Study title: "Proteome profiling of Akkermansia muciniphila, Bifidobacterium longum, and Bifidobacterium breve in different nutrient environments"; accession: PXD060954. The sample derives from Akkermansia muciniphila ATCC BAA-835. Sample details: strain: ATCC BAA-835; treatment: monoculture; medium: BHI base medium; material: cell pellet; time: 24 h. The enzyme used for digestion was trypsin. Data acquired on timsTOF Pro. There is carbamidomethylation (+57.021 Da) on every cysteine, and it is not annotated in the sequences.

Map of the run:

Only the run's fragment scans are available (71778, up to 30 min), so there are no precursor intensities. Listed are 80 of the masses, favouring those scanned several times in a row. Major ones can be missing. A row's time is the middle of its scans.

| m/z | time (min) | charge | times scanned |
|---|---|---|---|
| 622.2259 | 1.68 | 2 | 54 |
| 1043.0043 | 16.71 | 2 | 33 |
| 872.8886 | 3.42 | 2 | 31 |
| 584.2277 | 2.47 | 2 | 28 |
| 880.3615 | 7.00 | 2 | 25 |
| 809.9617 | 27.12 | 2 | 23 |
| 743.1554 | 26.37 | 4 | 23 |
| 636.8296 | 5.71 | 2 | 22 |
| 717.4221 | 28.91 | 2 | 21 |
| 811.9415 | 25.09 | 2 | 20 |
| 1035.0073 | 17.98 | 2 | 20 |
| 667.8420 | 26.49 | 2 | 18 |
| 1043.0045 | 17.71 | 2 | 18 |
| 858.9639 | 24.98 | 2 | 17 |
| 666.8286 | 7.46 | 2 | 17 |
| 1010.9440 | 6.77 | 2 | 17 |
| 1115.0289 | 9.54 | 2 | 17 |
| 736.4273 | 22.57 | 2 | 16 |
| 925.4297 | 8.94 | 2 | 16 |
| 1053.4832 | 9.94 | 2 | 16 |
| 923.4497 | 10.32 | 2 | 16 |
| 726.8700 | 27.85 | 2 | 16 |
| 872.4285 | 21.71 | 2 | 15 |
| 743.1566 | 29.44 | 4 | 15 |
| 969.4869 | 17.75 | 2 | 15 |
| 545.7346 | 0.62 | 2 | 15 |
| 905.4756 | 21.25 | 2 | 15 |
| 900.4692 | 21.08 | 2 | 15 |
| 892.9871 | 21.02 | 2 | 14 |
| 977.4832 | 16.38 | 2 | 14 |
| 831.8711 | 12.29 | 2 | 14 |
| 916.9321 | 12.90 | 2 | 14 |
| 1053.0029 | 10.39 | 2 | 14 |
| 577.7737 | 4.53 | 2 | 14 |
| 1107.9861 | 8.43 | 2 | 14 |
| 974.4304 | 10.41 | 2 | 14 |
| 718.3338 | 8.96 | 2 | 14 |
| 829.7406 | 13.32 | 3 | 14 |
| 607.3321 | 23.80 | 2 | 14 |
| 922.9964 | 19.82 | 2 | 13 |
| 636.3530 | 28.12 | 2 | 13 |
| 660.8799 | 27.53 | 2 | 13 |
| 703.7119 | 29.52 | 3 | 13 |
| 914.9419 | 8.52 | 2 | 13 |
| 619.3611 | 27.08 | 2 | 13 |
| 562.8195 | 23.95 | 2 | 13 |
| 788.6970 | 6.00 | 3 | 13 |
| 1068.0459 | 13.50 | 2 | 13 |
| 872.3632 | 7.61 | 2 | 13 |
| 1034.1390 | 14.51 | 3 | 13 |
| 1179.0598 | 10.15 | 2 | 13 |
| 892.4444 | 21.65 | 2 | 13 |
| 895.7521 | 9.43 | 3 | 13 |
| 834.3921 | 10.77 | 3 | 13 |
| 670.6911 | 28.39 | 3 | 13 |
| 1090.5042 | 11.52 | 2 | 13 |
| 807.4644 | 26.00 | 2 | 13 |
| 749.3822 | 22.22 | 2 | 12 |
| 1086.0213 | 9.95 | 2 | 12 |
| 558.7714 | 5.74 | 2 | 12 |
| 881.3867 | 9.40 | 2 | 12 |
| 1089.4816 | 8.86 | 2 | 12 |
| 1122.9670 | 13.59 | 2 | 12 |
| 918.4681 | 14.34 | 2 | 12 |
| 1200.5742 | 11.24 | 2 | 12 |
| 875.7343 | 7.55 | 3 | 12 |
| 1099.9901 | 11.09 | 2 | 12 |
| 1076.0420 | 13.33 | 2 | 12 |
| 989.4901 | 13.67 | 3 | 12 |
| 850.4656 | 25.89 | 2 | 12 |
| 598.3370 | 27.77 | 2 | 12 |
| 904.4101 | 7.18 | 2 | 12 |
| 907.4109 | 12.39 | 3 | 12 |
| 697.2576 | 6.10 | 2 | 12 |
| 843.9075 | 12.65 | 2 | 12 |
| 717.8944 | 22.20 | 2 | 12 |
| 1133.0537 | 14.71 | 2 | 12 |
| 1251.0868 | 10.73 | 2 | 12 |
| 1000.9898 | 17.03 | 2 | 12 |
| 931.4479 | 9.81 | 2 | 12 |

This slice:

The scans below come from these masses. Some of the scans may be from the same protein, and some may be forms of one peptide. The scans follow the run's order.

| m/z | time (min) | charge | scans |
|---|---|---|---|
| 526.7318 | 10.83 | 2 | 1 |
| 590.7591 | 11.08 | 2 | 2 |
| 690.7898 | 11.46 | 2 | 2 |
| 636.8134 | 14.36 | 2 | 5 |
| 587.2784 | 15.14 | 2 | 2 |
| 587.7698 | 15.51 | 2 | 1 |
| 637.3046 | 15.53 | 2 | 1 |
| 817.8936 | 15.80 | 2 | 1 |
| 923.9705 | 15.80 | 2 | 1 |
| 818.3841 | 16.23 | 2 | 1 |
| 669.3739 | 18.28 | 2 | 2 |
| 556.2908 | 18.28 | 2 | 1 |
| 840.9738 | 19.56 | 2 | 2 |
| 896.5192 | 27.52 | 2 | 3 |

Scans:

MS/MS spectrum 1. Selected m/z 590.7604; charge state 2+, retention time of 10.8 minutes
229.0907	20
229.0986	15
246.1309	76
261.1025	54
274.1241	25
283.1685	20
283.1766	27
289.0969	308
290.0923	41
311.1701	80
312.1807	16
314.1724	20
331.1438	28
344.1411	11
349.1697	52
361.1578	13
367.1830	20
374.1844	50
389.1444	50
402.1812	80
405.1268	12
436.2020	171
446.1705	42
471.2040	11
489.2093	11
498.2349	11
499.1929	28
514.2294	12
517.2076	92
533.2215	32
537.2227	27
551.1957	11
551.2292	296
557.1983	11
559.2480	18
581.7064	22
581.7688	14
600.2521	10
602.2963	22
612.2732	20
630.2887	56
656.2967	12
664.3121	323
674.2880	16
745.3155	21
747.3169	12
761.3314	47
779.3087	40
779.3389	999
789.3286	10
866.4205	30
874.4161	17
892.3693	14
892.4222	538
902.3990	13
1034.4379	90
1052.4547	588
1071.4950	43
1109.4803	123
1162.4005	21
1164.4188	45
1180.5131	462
Marked peaks:
349.1697: y3
436.2020: y4
551.2292: y5
664.3121: y6
779.3389: y7
892.4222: y8
1052.4547: y9
1109.4803: y10
289.0969: b3
402.1812: b4
517.2076: b5
630.2887: b6
745.3155: b7
533.2215: y5-H2O
761.3314: y7-H2O
874.4161: y8-H2O
1034.4379: y9-H2O
499.1929: b5-H2O
612.2732: b6-H2O
261.1025: a3
374.1844: a4
489.2093: a5
602.2963: a6
1180.5131: prec
331.1438: int. GCL
344.1411: int. DID
389.1444: int. CLD
405.1268: int. DSSD
446.1705: int. GCLD
Best match: AGCLDIDSSDK
Conf.: 99%
Other candidates: none in contention

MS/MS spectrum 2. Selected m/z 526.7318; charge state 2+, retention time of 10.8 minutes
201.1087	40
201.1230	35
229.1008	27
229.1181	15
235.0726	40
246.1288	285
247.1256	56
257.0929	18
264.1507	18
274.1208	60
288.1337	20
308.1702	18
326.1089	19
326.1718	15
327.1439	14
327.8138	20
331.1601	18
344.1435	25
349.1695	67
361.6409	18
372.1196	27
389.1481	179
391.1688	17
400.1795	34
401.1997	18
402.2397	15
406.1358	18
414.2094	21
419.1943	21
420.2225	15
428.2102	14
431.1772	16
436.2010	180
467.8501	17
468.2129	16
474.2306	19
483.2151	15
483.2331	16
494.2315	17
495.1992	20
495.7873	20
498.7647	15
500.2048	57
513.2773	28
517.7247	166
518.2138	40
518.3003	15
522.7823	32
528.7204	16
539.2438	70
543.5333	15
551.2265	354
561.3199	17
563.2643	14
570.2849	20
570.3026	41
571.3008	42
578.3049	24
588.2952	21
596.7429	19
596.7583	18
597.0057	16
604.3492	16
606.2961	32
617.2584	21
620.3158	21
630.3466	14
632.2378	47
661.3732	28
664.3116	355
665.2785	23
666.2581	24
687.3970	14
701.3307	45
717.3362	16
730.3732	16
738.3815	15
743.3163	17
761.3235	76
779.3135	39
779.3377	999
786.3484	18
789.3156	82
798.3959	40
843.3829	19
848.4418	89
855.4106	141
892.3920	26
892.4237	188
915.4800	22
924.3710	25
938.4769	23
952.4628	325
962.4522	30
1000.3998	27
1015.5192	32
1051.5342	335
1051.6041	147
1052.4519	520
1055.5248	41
Compared with scan 1, this peptide measures about 128.06 Da lighter. Shared peaks include scan 1's y3, y4, y5, y6, y7 and y8. Moved by the same mass: that scan's b4 to 274.1208 (b2 here), b5 to 389.1481 (b3 here), b7 to 617.2584 (b5 here).
Marked peaks:
349.1695: y3
436.2010: y4
551.2265: y5
664.3116: y6
779.3377: y7
892.4237: y8
274.1208: b2
389.1481: b3
617.2584: b5
331.1601: y3-H2O
761.3235: y7-H2O
246.1288: a2
517.7247: prec-H2O++
518.2138: prec-NH3++
1052.4519: prec
201.1230: int. LD-CO
229.1181: int. LD
344.1435: int. DID
431.1772: int. DIDS
Best match: CLDIDSSDK
Conf.: 99%
Other candidates: none in contention

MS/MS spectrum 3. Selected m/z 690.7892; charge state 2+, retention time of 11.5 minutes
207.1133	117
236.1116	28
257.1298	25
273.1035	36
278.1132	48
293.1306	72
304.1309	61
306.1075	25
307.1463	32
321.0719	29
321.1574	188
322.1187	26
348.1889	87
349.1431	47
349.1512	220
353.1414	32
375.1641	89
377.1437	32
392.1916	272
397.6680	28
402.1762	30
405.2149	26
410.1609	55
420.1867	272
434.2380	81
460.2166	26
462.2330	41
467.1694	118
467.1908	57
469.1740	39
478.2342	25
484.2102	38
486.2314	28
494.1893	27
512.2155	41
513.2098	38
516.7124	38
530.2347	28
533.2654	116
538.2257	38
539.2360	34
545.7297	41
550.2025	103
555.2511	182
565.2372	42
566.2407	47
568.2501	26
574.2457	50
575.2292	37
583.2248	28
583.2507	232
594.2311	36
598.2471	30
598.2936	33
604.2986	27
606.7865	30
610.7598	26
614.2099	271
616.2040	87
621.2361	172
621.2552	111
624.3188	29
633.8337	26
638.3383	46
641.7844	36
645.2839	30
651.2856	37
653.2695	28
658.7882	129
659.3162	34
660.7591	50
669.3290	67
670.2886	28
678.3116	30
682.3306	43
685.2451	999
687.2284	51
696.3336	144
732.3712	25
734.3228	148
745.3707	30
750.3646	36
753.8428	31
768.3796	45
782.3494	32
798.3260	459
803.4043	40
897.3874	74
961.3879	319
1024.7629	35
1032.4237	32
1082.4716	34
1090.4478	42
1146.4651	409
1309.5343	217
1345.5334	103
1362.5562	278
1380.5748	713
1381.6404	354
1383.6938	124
Marked peaks:
307.1463: y2
467.1694: y3
614.2099: y4
685.2451: y5
798.3260: y6
961.3879: y7
1032.4237: y8
516.7124: y8++
1146.4651: y10
1309.5343: y11
349.1512: b4
420.1867: b5
583.2507: b6
696.3336: b7
897.3874: y7-CH4SO
1082.4716: y10-CH4SO
402.1762: b5-H2O
565.2372: b6-H2O
678.3116: b7-H2O
207.1133: a2
321.1574: a4
392.1916: a5
555.2511: a6
658.7882: prec-CH4SO++
1380.5748: prec
278.1132: int. YGG
348.1889: int. AYI
405.2149: int. GAYI
Best match: AYGGAYIAM[+15.9949]CCK
Conf.: 99%
Other candidates: none in contention

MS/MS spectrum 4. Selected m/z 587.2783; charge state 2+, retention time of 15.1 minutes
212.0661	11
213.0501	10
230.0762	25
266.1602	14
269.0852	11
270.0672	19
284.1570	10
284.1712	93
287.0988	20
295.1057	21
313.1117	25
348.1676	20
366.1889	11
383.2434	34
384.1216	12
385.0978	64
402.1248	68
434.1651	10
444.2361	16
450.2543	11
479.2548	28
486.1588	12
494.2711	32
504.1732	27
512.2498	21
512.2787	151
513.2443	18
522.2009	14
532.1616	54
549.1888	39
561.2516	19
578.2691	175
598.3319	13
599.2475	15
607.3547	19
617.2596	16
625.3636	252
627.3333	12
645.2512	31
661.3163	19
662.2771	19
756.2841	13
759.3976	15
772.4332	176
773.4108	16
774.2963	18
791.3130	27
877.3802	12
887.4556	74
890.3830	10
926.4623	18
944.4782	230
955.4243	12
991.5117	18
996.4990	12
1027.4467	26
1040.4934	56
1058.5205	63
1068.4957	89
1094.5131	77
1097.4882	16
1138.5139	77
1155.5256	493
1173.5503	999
Marked peaks:
284.1712: y2
383.2434: y3
512.2787: y4
625.3636: y5
772.4332: y6
887.4556: y7
444.2361: y7++
944.4782: y8
1058.5205: y9
230.0762: b2
287.0988: b3
402.1248: b4
549.1888: b5
662.2771: b6
791.3130: b7
890.3830: b8
1027.4467: b9
266.1602: y2-H2O
494.2711: y4-H2O
607.3547: y5-H2O
926.4623: y8-H2O
212.0661: b2-H2O
213.0501: b2-NH3
269.0852: b3-H2O
270.0672: b3-NH3
385.0978: b4-NH3
532.1616: b5-NH3
645.2512: b6-NH3
774.2963: b7-NH3
578.2691: prec-H2O++
1173.5503: prec
434.1651: int. NGDF
Best match: DNGDFLEVHK
Conf.: 99%
Other candidates: none in contention

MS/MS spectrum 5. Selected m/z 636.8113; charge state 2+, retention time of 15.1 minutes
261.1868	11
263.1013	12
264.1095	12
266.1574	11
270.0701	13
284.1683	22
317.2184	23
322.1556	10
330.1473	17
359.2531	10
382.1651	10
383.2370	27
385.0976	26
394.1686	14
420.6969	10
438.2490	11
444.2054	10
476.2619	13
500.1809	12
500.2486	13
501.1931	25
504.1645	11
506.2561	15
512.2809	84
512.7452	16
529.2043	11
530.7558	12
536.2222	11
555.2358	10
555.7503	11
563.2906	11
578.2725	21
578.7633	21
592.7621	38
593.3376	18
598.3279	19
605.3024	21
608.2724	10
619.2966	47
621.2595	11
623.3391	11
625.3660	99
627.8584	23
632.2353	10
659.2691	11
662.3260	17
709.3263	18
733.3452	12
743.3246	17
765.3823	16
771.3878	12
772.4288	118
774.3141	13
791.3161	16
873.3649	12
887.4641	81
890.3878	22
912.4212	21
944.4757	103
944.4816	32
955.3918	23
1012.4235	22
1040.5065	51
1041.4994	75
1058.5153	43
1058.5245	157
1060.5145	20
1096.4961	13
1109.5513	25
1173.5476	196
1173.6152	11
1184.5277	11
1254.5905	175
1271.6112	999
Relative to scan 4, the neutral mass is about 99.07 Da heavier. Shared peaks include that scan's y2, y3, y4, y5, y6, y7, y8 and y9. Moved by the same mass: that scan's b4 to 501.1931 (b5 here), b7 to 890.3878 (b8 here).
Marked peaks:
284.1683: y2
383.2370: y3
512.2809: y4
625.3660: y5
772.4288: y6
887.4641: y7
944.4816: y8
1058.5245: y9
1173.5476: y10
501.1931: b5
890.3878: b8
1040.5065: y9-H2O
1041.4994: y9-NH3
578.2725: y10-H2O++
578.7633: y10-NH3++
873.3649: b8-NH3
Best match: VDNGDFLEVHK
Conf.: 99%
Other candidates: none in contention

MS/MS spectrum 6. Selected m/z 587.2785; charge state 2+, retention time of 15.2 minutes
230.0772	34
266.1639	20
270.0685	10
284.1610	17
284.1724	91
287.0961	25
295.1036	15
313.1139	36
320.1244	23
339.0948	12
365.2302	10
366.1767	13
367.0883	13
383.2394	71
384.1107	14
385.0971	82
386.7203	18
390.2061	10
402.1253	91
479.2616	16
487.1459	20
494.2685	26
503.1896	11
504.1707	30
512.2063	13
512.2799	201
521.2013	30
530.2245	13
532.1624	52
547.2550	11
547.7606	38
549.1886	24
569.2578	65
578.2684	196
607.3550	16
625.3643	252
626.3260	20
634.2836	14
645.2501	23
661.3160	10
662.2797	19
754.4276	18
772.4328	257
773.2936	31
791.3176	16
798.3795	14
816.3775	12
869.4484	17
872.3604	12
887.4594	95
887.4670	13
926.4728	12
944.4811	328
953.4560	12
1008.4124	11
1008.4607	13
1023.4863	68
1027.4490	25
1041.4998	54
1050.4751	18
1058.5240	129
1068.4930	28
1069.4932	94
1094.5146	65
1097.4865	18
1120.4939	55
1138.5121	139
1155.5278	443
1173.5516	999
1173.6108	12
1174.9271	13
The same precursor as scan 4 and at about the same time. Recurring here: that scan's y2, y3, y4, y5, y6, y7, y8 and y9.
Marked peaks:
284.1724: y2
383.2394: y3
512.2799: y4
625.3643: y5
772.4328: y6
386.7203: y6++
887.4594: y7
944.4811: y8
1058.5240: y9
230.0772: b2
287.0961: b3
402.1253: b4
549.1886: b5
662.2797: b6
791.3176: b7
1027.4490: b9
365.2302: y3-H2O
494.2685: y4-H2O
607.3550: y5-H2O
754.4276: y6-H2O
869.4484: y7-H2O
926.4728: y8-H2O
1041.4998: y9-NH3
270.0685: b3-NH3
384.1107: b4-H2O
385.0971: b4-NH3
532.1624: b5-NH3
645.2501: b6-NH3
521.2013: a5
634.2836: a6
578.2684: prec-H2O++
1173.5516: prec
320.1244: int. GDF
366.1767: int. EVH
479.2616: int. LEVH
Best match: DNGDFLEVHK
Conf.: 99%
Other candidates: none in contention

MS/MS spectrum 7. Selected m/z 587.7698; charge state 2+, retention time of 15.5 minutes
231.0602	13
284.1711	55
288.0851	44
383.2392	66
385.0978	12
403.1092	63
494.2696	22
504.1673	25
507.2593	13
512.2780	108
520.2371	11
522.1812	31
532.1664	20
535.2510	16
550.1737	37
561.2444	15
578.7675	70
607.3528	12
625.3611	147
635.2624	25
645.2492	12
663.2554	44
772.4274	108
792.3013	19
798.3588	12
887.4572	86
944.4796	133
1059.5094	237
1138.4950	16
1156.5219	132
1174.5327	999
Marked peaks:
284.1711: y2
383.2392: y3
512.2780: y4
625.3611: y5
772.4274: y6
887.4572: y7
944.4796: y8
1059.5094: y9
231.0602: b2
288.0851: b3
403.1092: b4
550.1737: b5
663.2554: b6
792.3013: b7
494.2696: y4-H2O
607.3528: y5-H2O
385.0978: b4-H2O
532.1664: b5-H2O
645.2492: b6-H2O
522.1812: a5
635.2624: a6
578.7675: prec-H2O++
1174.5327: prec
Best match: DDGDFLEVHK
Conf.: 99%
Other candidates: none in contention

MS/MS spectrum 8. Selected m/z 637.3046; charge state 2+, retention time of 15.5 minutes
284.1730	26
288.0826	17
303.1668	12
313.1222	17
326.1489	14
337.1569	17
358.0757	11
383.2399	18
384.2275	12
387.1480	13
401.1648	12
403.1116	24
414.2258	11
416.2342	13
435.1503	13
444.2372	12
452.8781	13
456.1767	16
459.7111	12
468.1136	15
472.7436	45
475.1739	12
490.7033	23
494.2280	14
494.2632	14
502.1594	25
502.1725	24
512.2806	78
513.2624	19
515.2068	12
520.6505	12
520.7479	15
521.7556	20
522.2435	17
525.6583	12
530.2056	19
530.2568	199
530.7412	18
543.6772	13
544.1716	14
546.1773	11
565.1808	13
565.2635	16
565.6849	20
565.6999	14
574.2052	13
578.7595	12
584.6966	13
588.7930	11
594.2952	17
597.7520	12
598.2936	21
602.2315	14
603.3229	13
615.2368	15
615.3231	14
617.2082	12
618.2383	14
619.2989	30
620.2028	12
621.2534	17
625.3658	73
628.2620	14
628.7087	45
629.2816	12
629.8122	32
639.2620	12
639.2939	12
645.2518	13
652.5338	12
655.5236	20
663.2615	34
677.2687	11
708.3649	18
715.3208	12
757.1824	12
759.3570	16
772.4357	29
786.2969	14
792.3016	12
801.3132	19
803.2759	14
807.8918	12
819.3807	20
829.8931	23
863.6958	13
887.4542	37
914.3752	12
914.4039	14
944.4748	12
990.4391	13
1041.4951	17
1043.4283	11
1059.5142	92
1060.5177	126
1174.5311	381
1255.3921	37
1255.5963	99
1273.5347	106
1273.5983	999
Against scan 7, the neutral mass is about 99.07 Da heavier. Recurring here: that scan's y2, y3, y4, y5, y6, y7, y8 and y9. Shifted by that mass: that scan's b3 to 387.1480 (b4 here), b4 to 502.1725 (b5 here).
Marked peaks:
284.1730: y2
383.2399: y3
512.2806: y4
625.3658: y5
772.4357: y6
887.4542: y7
444.2372: y7++
944.4748: y8
472.7436: y8++
1059.5142: y9
530.2568: y9++
1174.5311: y10
387.1480: b4
502.1725: b5
990.4391: b9
494.2632: y4-H2O
1041.4951: y9-H2O
521.7556: y9-NH3++
578.7595: y10-H2O++
1273.5983: prec
288.0826: int. DDG
435.1503: int. DGDF
Best match: VDDGDFLEVHK
Conf.: 99%
Other candidates: none in contention

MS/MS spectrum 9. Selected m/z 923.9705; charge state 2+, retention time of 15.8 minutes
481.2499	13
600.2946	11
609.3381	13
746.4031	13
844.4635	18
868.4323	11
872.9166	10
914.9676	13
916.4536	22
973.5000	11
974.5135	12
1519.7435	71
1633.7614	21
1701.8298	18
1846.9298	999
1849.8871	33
Marked peaks:
844.4635: y7
973.5000: y8
1519.7435: y13
481.2499: b5-H2O
914.9676: prec-H2O++
1846.9298: prec
Best match: LVDNGDFLEVHKDFAK
Conf.: 60%
Other candidates: something unlisted, 40%

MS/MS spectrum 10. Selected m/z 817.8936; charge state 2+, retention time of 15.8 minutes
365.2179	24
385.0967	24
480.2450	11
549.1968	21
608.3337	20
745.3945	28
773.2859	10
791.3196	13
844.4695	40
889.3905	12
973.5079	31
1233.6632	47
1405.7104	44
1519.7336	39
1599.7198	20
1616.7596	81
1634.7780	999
Relative to scan 6, this peptide measures about 461.23 Da heavier. Shared peaks include scan 6's b5 and b7. Shifted by that mass: that scan's y2 to 745.3945 (y6 here), y3 to 844.4695 (y7 here), y4 to 973.5079 (y8 here), y6 to 1233.6632 (y10 here), y8 to 1405.7104 (y12 here).
Marked peaks:
365.2179: y3
480.2450: y4
608.3337: y5
745.3945: y6
844.4695: y7
973.5079: y8
1233.6632: y10
1405.7104: y12
549.1968: b5
791.3196: b7
385.0967: b4-NH3
1634.7780: prec
Best match: DNGDFLEVHKDFAK
Conf.: 99%
Other candidates: none in contention

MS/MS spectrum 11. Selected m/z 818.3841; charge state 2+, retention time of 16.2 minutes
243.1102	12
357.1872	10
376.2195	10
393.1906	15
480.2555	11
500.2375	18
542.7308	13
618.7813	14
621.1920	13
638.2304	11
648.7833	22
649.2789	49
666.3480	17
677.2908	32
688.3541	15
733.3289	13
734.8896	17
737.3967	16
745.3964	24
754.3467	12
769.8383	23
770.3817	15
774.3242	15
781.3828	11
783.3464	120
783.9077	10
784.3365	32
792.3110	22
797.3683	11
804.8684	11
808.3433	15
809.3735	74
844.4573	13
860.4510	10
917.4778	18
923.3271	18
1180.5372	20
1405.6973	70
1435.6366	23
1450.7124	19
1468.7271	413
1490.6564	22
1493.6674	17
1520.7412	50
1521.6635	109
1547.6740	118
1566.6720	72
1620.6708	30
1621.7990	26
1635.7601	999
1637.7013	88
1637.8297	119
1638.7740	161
Compared with scan 7, the neutral mass is about 461.23 Da heavier. The peaks in common include that scan's b7. Shifted by that mass: scan 7's y2 to 745.3964 (y6 here), y3 to 844.4573 (y7 here), y8 to 1405.6973 (y12 here), y9 to 1520.7412 (y13 here).
Marked peaks:
745.3964: y6
844.4573: y7
1405.6973: y12
1520.7412: y13
792.3110: b7
666.3480: y11-NH3++
809.3735: prec-H2O++
1635.7601: prec
Best match: DDGDFLEVHKDFAK
Conf.: 50%
Other candidates: something unlisted, 50%

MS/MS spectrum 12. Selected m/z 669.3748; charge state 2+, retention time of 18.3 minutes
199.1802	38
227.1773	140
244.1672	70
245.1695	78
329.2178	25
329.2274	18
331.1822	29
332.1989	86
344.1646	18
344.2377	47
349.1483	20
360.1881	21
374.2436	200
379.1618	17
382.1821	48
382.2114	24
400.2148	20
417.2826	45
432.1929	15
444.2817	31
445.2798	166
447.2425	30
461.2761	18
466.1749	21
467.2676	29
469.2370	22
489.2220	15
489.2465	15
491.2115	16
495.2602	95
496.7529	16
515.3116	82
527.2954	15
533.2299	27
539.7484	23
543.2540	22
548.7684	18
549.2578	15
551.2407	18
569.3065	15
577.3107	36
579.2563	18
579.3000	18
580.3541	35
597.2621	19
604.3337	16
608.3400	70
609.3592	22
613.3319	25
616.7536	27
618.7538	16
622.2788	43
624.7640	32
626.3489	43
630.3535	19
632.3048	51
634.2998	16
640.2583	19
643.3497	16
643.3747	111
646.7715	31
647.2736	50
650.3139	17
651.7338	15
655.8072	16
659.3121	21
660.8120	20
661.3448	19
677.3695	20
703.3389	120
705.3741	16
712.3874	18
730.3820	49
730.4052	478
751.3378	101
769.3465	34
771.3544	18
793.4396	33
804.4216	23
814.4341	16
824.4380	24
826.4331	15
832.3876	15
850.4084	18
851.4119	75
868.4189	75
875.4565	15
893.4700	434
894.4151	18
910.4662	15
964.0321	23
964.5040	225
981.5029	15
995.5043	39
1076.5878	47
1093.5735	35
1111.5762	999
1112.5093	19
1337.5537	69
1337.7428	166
Marked peaks:
244.1672: y2
444.2817: y4
515.3116: y5
643.3747: y6
730.4052: y7
893.4700: y8
447.2425: y8++
964.5040: y9
1111.5762: y10
227.1773: b2
374.2436: b3
445.2798: b4
608.3400: b5
995.5043: b9
626.3489: y6-NH3
712.3874: y7-H2O
875.4565: y8-H2O
1093.5735: y10-H2O
677.3695: b6-H2O
1076.5878: b10-H2O
199.1802: a2
417.2826: a4
1337.7428: prec
332.1989: int. IFA
379.1618: int. YSQ
400.2148: int. QATV
495.2602: int. IFAY
Best match: LIFAYSQATVPK
Conf.: 99%
Other candidates: none in contention

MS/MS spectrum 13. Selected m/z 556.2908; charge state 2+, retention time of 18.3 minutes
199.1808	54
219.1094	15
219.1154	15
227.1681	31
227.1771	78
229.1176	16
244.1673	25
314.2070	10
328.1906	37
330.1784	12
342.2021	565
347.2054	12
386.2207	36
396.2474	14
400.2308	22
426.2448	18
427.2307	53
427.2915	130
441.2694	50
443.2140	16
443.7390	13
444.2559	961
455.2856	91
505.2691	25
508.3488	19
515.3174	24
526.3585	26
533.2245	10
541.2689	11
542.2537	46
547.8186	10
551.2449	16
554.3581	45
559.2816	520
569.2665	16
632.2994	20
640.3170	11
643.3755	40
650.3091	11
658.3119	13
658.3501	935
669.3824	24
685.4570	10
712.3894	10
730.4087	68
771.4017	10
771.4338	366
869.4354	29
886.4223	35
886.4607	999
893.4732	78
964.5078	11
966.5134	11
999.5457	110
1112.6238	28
Relative to scan 12, this peptide measures about 226.17 Da lighter. Recurring here: that scan's y2, y5, y6, y7, y8 and y9. Shifted by that mass: scan 12's b4 to 219.1154 (b2 here).
Marked peaks:
244.1673: y2
515.3174: y5
643.3755: y6
730.4087: y7
893.4732: y8
964.5078: y9
219.1154: b2
712.3894: y7-H2O
Best match: FAYSQATVPK
Conf.: 85%
Other candidates: something unlisted, 15%

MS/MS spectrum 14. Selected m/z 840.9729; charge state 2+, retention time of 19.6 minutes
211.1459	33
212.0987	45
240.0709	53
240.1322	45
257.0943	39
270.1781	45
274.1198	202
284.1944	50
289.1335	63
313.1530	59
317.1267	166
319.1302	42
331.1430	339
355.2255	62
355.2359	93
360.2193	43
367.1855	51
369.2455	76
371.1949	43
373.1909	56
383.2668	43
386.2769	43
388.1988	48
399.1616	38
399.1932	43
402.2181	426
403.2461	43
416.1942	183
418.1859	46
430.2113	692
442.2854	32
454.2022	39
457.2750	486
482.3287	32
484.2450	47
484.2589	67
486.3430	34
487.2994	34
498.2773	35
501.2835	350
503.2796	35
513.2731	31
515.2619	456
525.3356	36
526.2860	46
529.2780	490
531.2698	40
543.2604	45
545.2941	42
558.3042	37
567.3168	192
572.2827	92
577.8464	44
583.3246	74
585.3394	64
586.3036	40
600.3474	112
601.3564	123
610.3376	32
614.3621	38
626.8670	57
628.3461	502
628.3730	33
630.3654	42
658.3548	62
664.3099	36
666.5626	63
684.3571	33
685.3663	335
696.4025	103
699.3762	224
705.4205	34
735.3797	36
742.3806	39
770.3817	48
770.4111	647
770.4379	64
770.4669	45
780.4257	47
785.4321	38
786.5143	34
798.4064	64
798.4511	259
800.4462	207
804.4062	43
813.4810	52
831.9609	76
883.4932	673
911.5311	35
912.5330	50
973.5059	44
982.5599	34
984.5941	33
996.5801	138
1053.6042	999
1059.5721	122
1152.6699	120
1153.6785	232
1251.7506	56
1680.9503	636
Marked peaks:
360.2193: y3
457.2750: y4
585.3394: y5
699.3762: y6
770.4111: y7
883.4932: y8
996.5801: y9
1053.6042: y10
1152.6699: y11
1251.7506: y12
274.1198: b2
331.1430: b3
430.2113: b4
529.2780: b5
628.3461: b6
685.3663: b7
798.4511: b8
911.5311: b9
982.5599: b10
610.3376: b6-H2O
402.2181: a4
501.2835: a5
600.3474: a6
831.9609: prec-H2O++
1680.9503: prec
270.1781: int. VGI
284.1944: int. GII
317.1267: int. CGV
369.2455: int. VVGI
383.2668: int. VGII
416.1942: int. CGVV
454.2022: int. NQPN
Best match: ICGVVVGIIANQPNVK
Conf.: 99%
Other candidates: none in contention

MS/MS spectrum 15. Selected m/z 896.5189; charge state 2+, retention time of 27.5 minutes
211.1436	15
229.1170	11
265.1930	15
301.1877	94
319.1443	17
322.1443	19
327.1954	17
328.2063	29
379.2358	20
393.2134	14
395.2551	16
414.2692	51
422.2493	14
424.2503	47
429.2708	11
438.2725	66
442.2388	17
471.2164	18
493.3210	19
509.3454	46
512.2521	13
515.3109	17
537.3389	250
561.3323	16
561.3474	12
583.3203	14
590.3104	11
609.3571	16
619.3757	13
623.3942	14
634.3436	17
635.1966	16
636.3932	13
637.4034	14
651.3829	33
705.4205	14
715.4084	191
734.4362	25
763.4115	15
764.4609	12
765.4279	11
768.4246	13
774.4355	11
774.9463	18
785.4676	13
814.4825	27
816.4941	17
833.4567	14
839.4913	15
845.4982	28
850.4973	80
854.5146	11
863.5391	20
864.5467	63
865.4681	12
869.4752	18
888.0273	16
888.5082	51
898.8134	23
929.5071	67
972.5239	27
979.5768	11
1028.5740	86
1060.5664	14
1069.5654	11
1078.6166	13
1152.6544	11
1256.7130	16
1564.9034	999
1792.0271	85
Marked peaks:
301.1877: y3
414.2692: y4
561.3323: y5
715.4084: y7
814.4825: y8
929.5071: y9
1028.5740: y10
734.4362: y14++
1564.9034: y15
839.4913: y16++
438.2725: b4
537.3389: b5
651.3829: b6
764.4609: b7
863.5391: b8
774.4355: y15-NH3++
634.3436: b6-NH3
509.3454: a5
1792.0271: prec
211.1436: int. IP
Best match: NIPLVNLVDVPGFLPGK
Conf.: 99%
Other candidates: none in contention

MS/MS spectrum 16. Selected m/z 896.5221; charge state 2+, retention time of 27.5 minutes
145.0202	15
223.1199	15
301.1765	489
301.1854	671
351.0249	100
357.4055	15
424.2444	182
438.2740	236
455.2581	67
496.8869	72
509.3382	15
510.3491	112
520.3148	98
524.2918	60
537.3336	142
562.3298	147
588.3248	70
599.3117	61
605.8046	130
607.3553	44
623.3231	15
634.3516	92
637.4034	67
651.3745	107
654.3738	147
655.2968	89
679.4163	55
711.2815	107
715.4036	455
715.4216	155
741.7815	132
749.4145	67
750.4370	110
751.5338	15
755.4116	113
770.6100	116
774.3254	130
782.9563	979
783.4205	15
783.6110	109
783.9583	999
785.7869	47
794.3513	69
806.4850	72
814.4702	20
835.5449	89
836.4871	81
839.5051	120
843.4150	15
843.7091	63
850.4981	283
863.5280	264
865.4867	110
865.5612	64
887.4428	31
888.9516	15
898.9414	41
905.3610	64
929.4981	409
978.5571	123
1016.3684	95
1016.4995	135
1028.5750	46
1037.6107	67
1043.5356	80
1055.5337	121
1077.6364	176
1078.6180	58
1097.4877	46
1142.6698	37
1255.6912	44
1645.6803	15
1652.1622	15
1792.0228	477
The same precursor as scan 15 and at about the same time. Recurring here: that scan's b6, b8, y3, y7, y8, y9, y10 and y16++.
Marked peaks:
301.1854: y3
715.4216: y7
814.4702: y8
929.4981: y9
1028.5750: y10
1255.6912: y12
782.9563: y15++
839.5051: y16++
438.2740: b4
537.3336: b5
651.3745: b6
863.5280: b8
978.5571: b9
1077.6364: b10
562.3298: y11-H2O++
520.3148: b5-NH3
634.3516: b6-NH3
509.3382: a5
1792.0228: prec
Best match: NIPLVNLVDVPGFLPGK
Conf.: 99%
Other candidates: none in contention

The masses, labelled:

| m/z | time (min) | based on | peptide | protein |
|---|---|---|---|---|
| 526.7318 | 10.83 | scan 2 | CLDIDSSDK | Carboxyl transferase (B2UM96) |
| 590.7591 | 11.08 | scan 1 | AGCLDIDSSDK | Carboxyl transferase (B2UM96) |
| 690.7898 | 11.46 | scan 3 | AYGGAYIAM[+15.9949]CCK | Carboxyl transferase (B2UM96) |
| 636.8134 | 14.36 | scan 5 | VDNGDFLEVHK | Carboxyl transferase (B2UM96) |
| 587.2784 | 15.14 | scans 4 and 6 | DNGDFLEVHK | Carboxyl transferase (B2UM96) |
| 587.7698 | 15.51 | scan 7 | DDGDFLEVHK | Carboxyl transferase (B2UM96) (or a close relative) |
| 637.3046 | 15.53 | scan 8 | VDDGDFLEVHK | Carboxyl transferase (B2UM96) (or a close relative) |
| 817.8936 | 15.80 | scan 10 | DNGDFLEVHKDFAK | Carboxyl transferase (B2UM96) |
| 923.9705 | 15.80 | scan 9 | LVDNGDFLEVHKDFAK (uncertain) | Carboxyl transferase (B2UM96), if the peptide is right |
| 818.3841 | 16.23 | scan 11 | DDGDFLEVHKDFAK (uncertain) | Carboxyl transferase (B2UM96) (or a close relative), if the peptide is right |
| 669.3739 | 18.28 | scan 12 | LIFAYSQATVPK | Carboxyl transferase (B2UM96) |
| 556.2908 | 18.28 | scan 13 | FAYSQATVPK | Carboxyl transferase (B2UM96) |
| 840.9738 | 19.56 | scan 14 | ICGVVVGIIANQPNVK | Carboxyl transferase (B2UM96) |
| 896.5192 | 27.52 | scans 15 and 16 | NIPLVNLVDVPGFLPGK | Carboxyl transferase (B2UM96) |

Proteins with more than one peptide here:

- Scans 1, 2, 3, 4, 5, 6, 7, 8, 10, 12, 13, 14, 15 and 16: 12 peptides of Carboxyl transferase (Amuc_0201, B2UM96). These scans cover residues 295-309, 318-344, 356-372, 386-397 and 405-416 of its 521 residues. 2 of the peptides could also come from a close relative. Scans 9 and 11 may belong here too.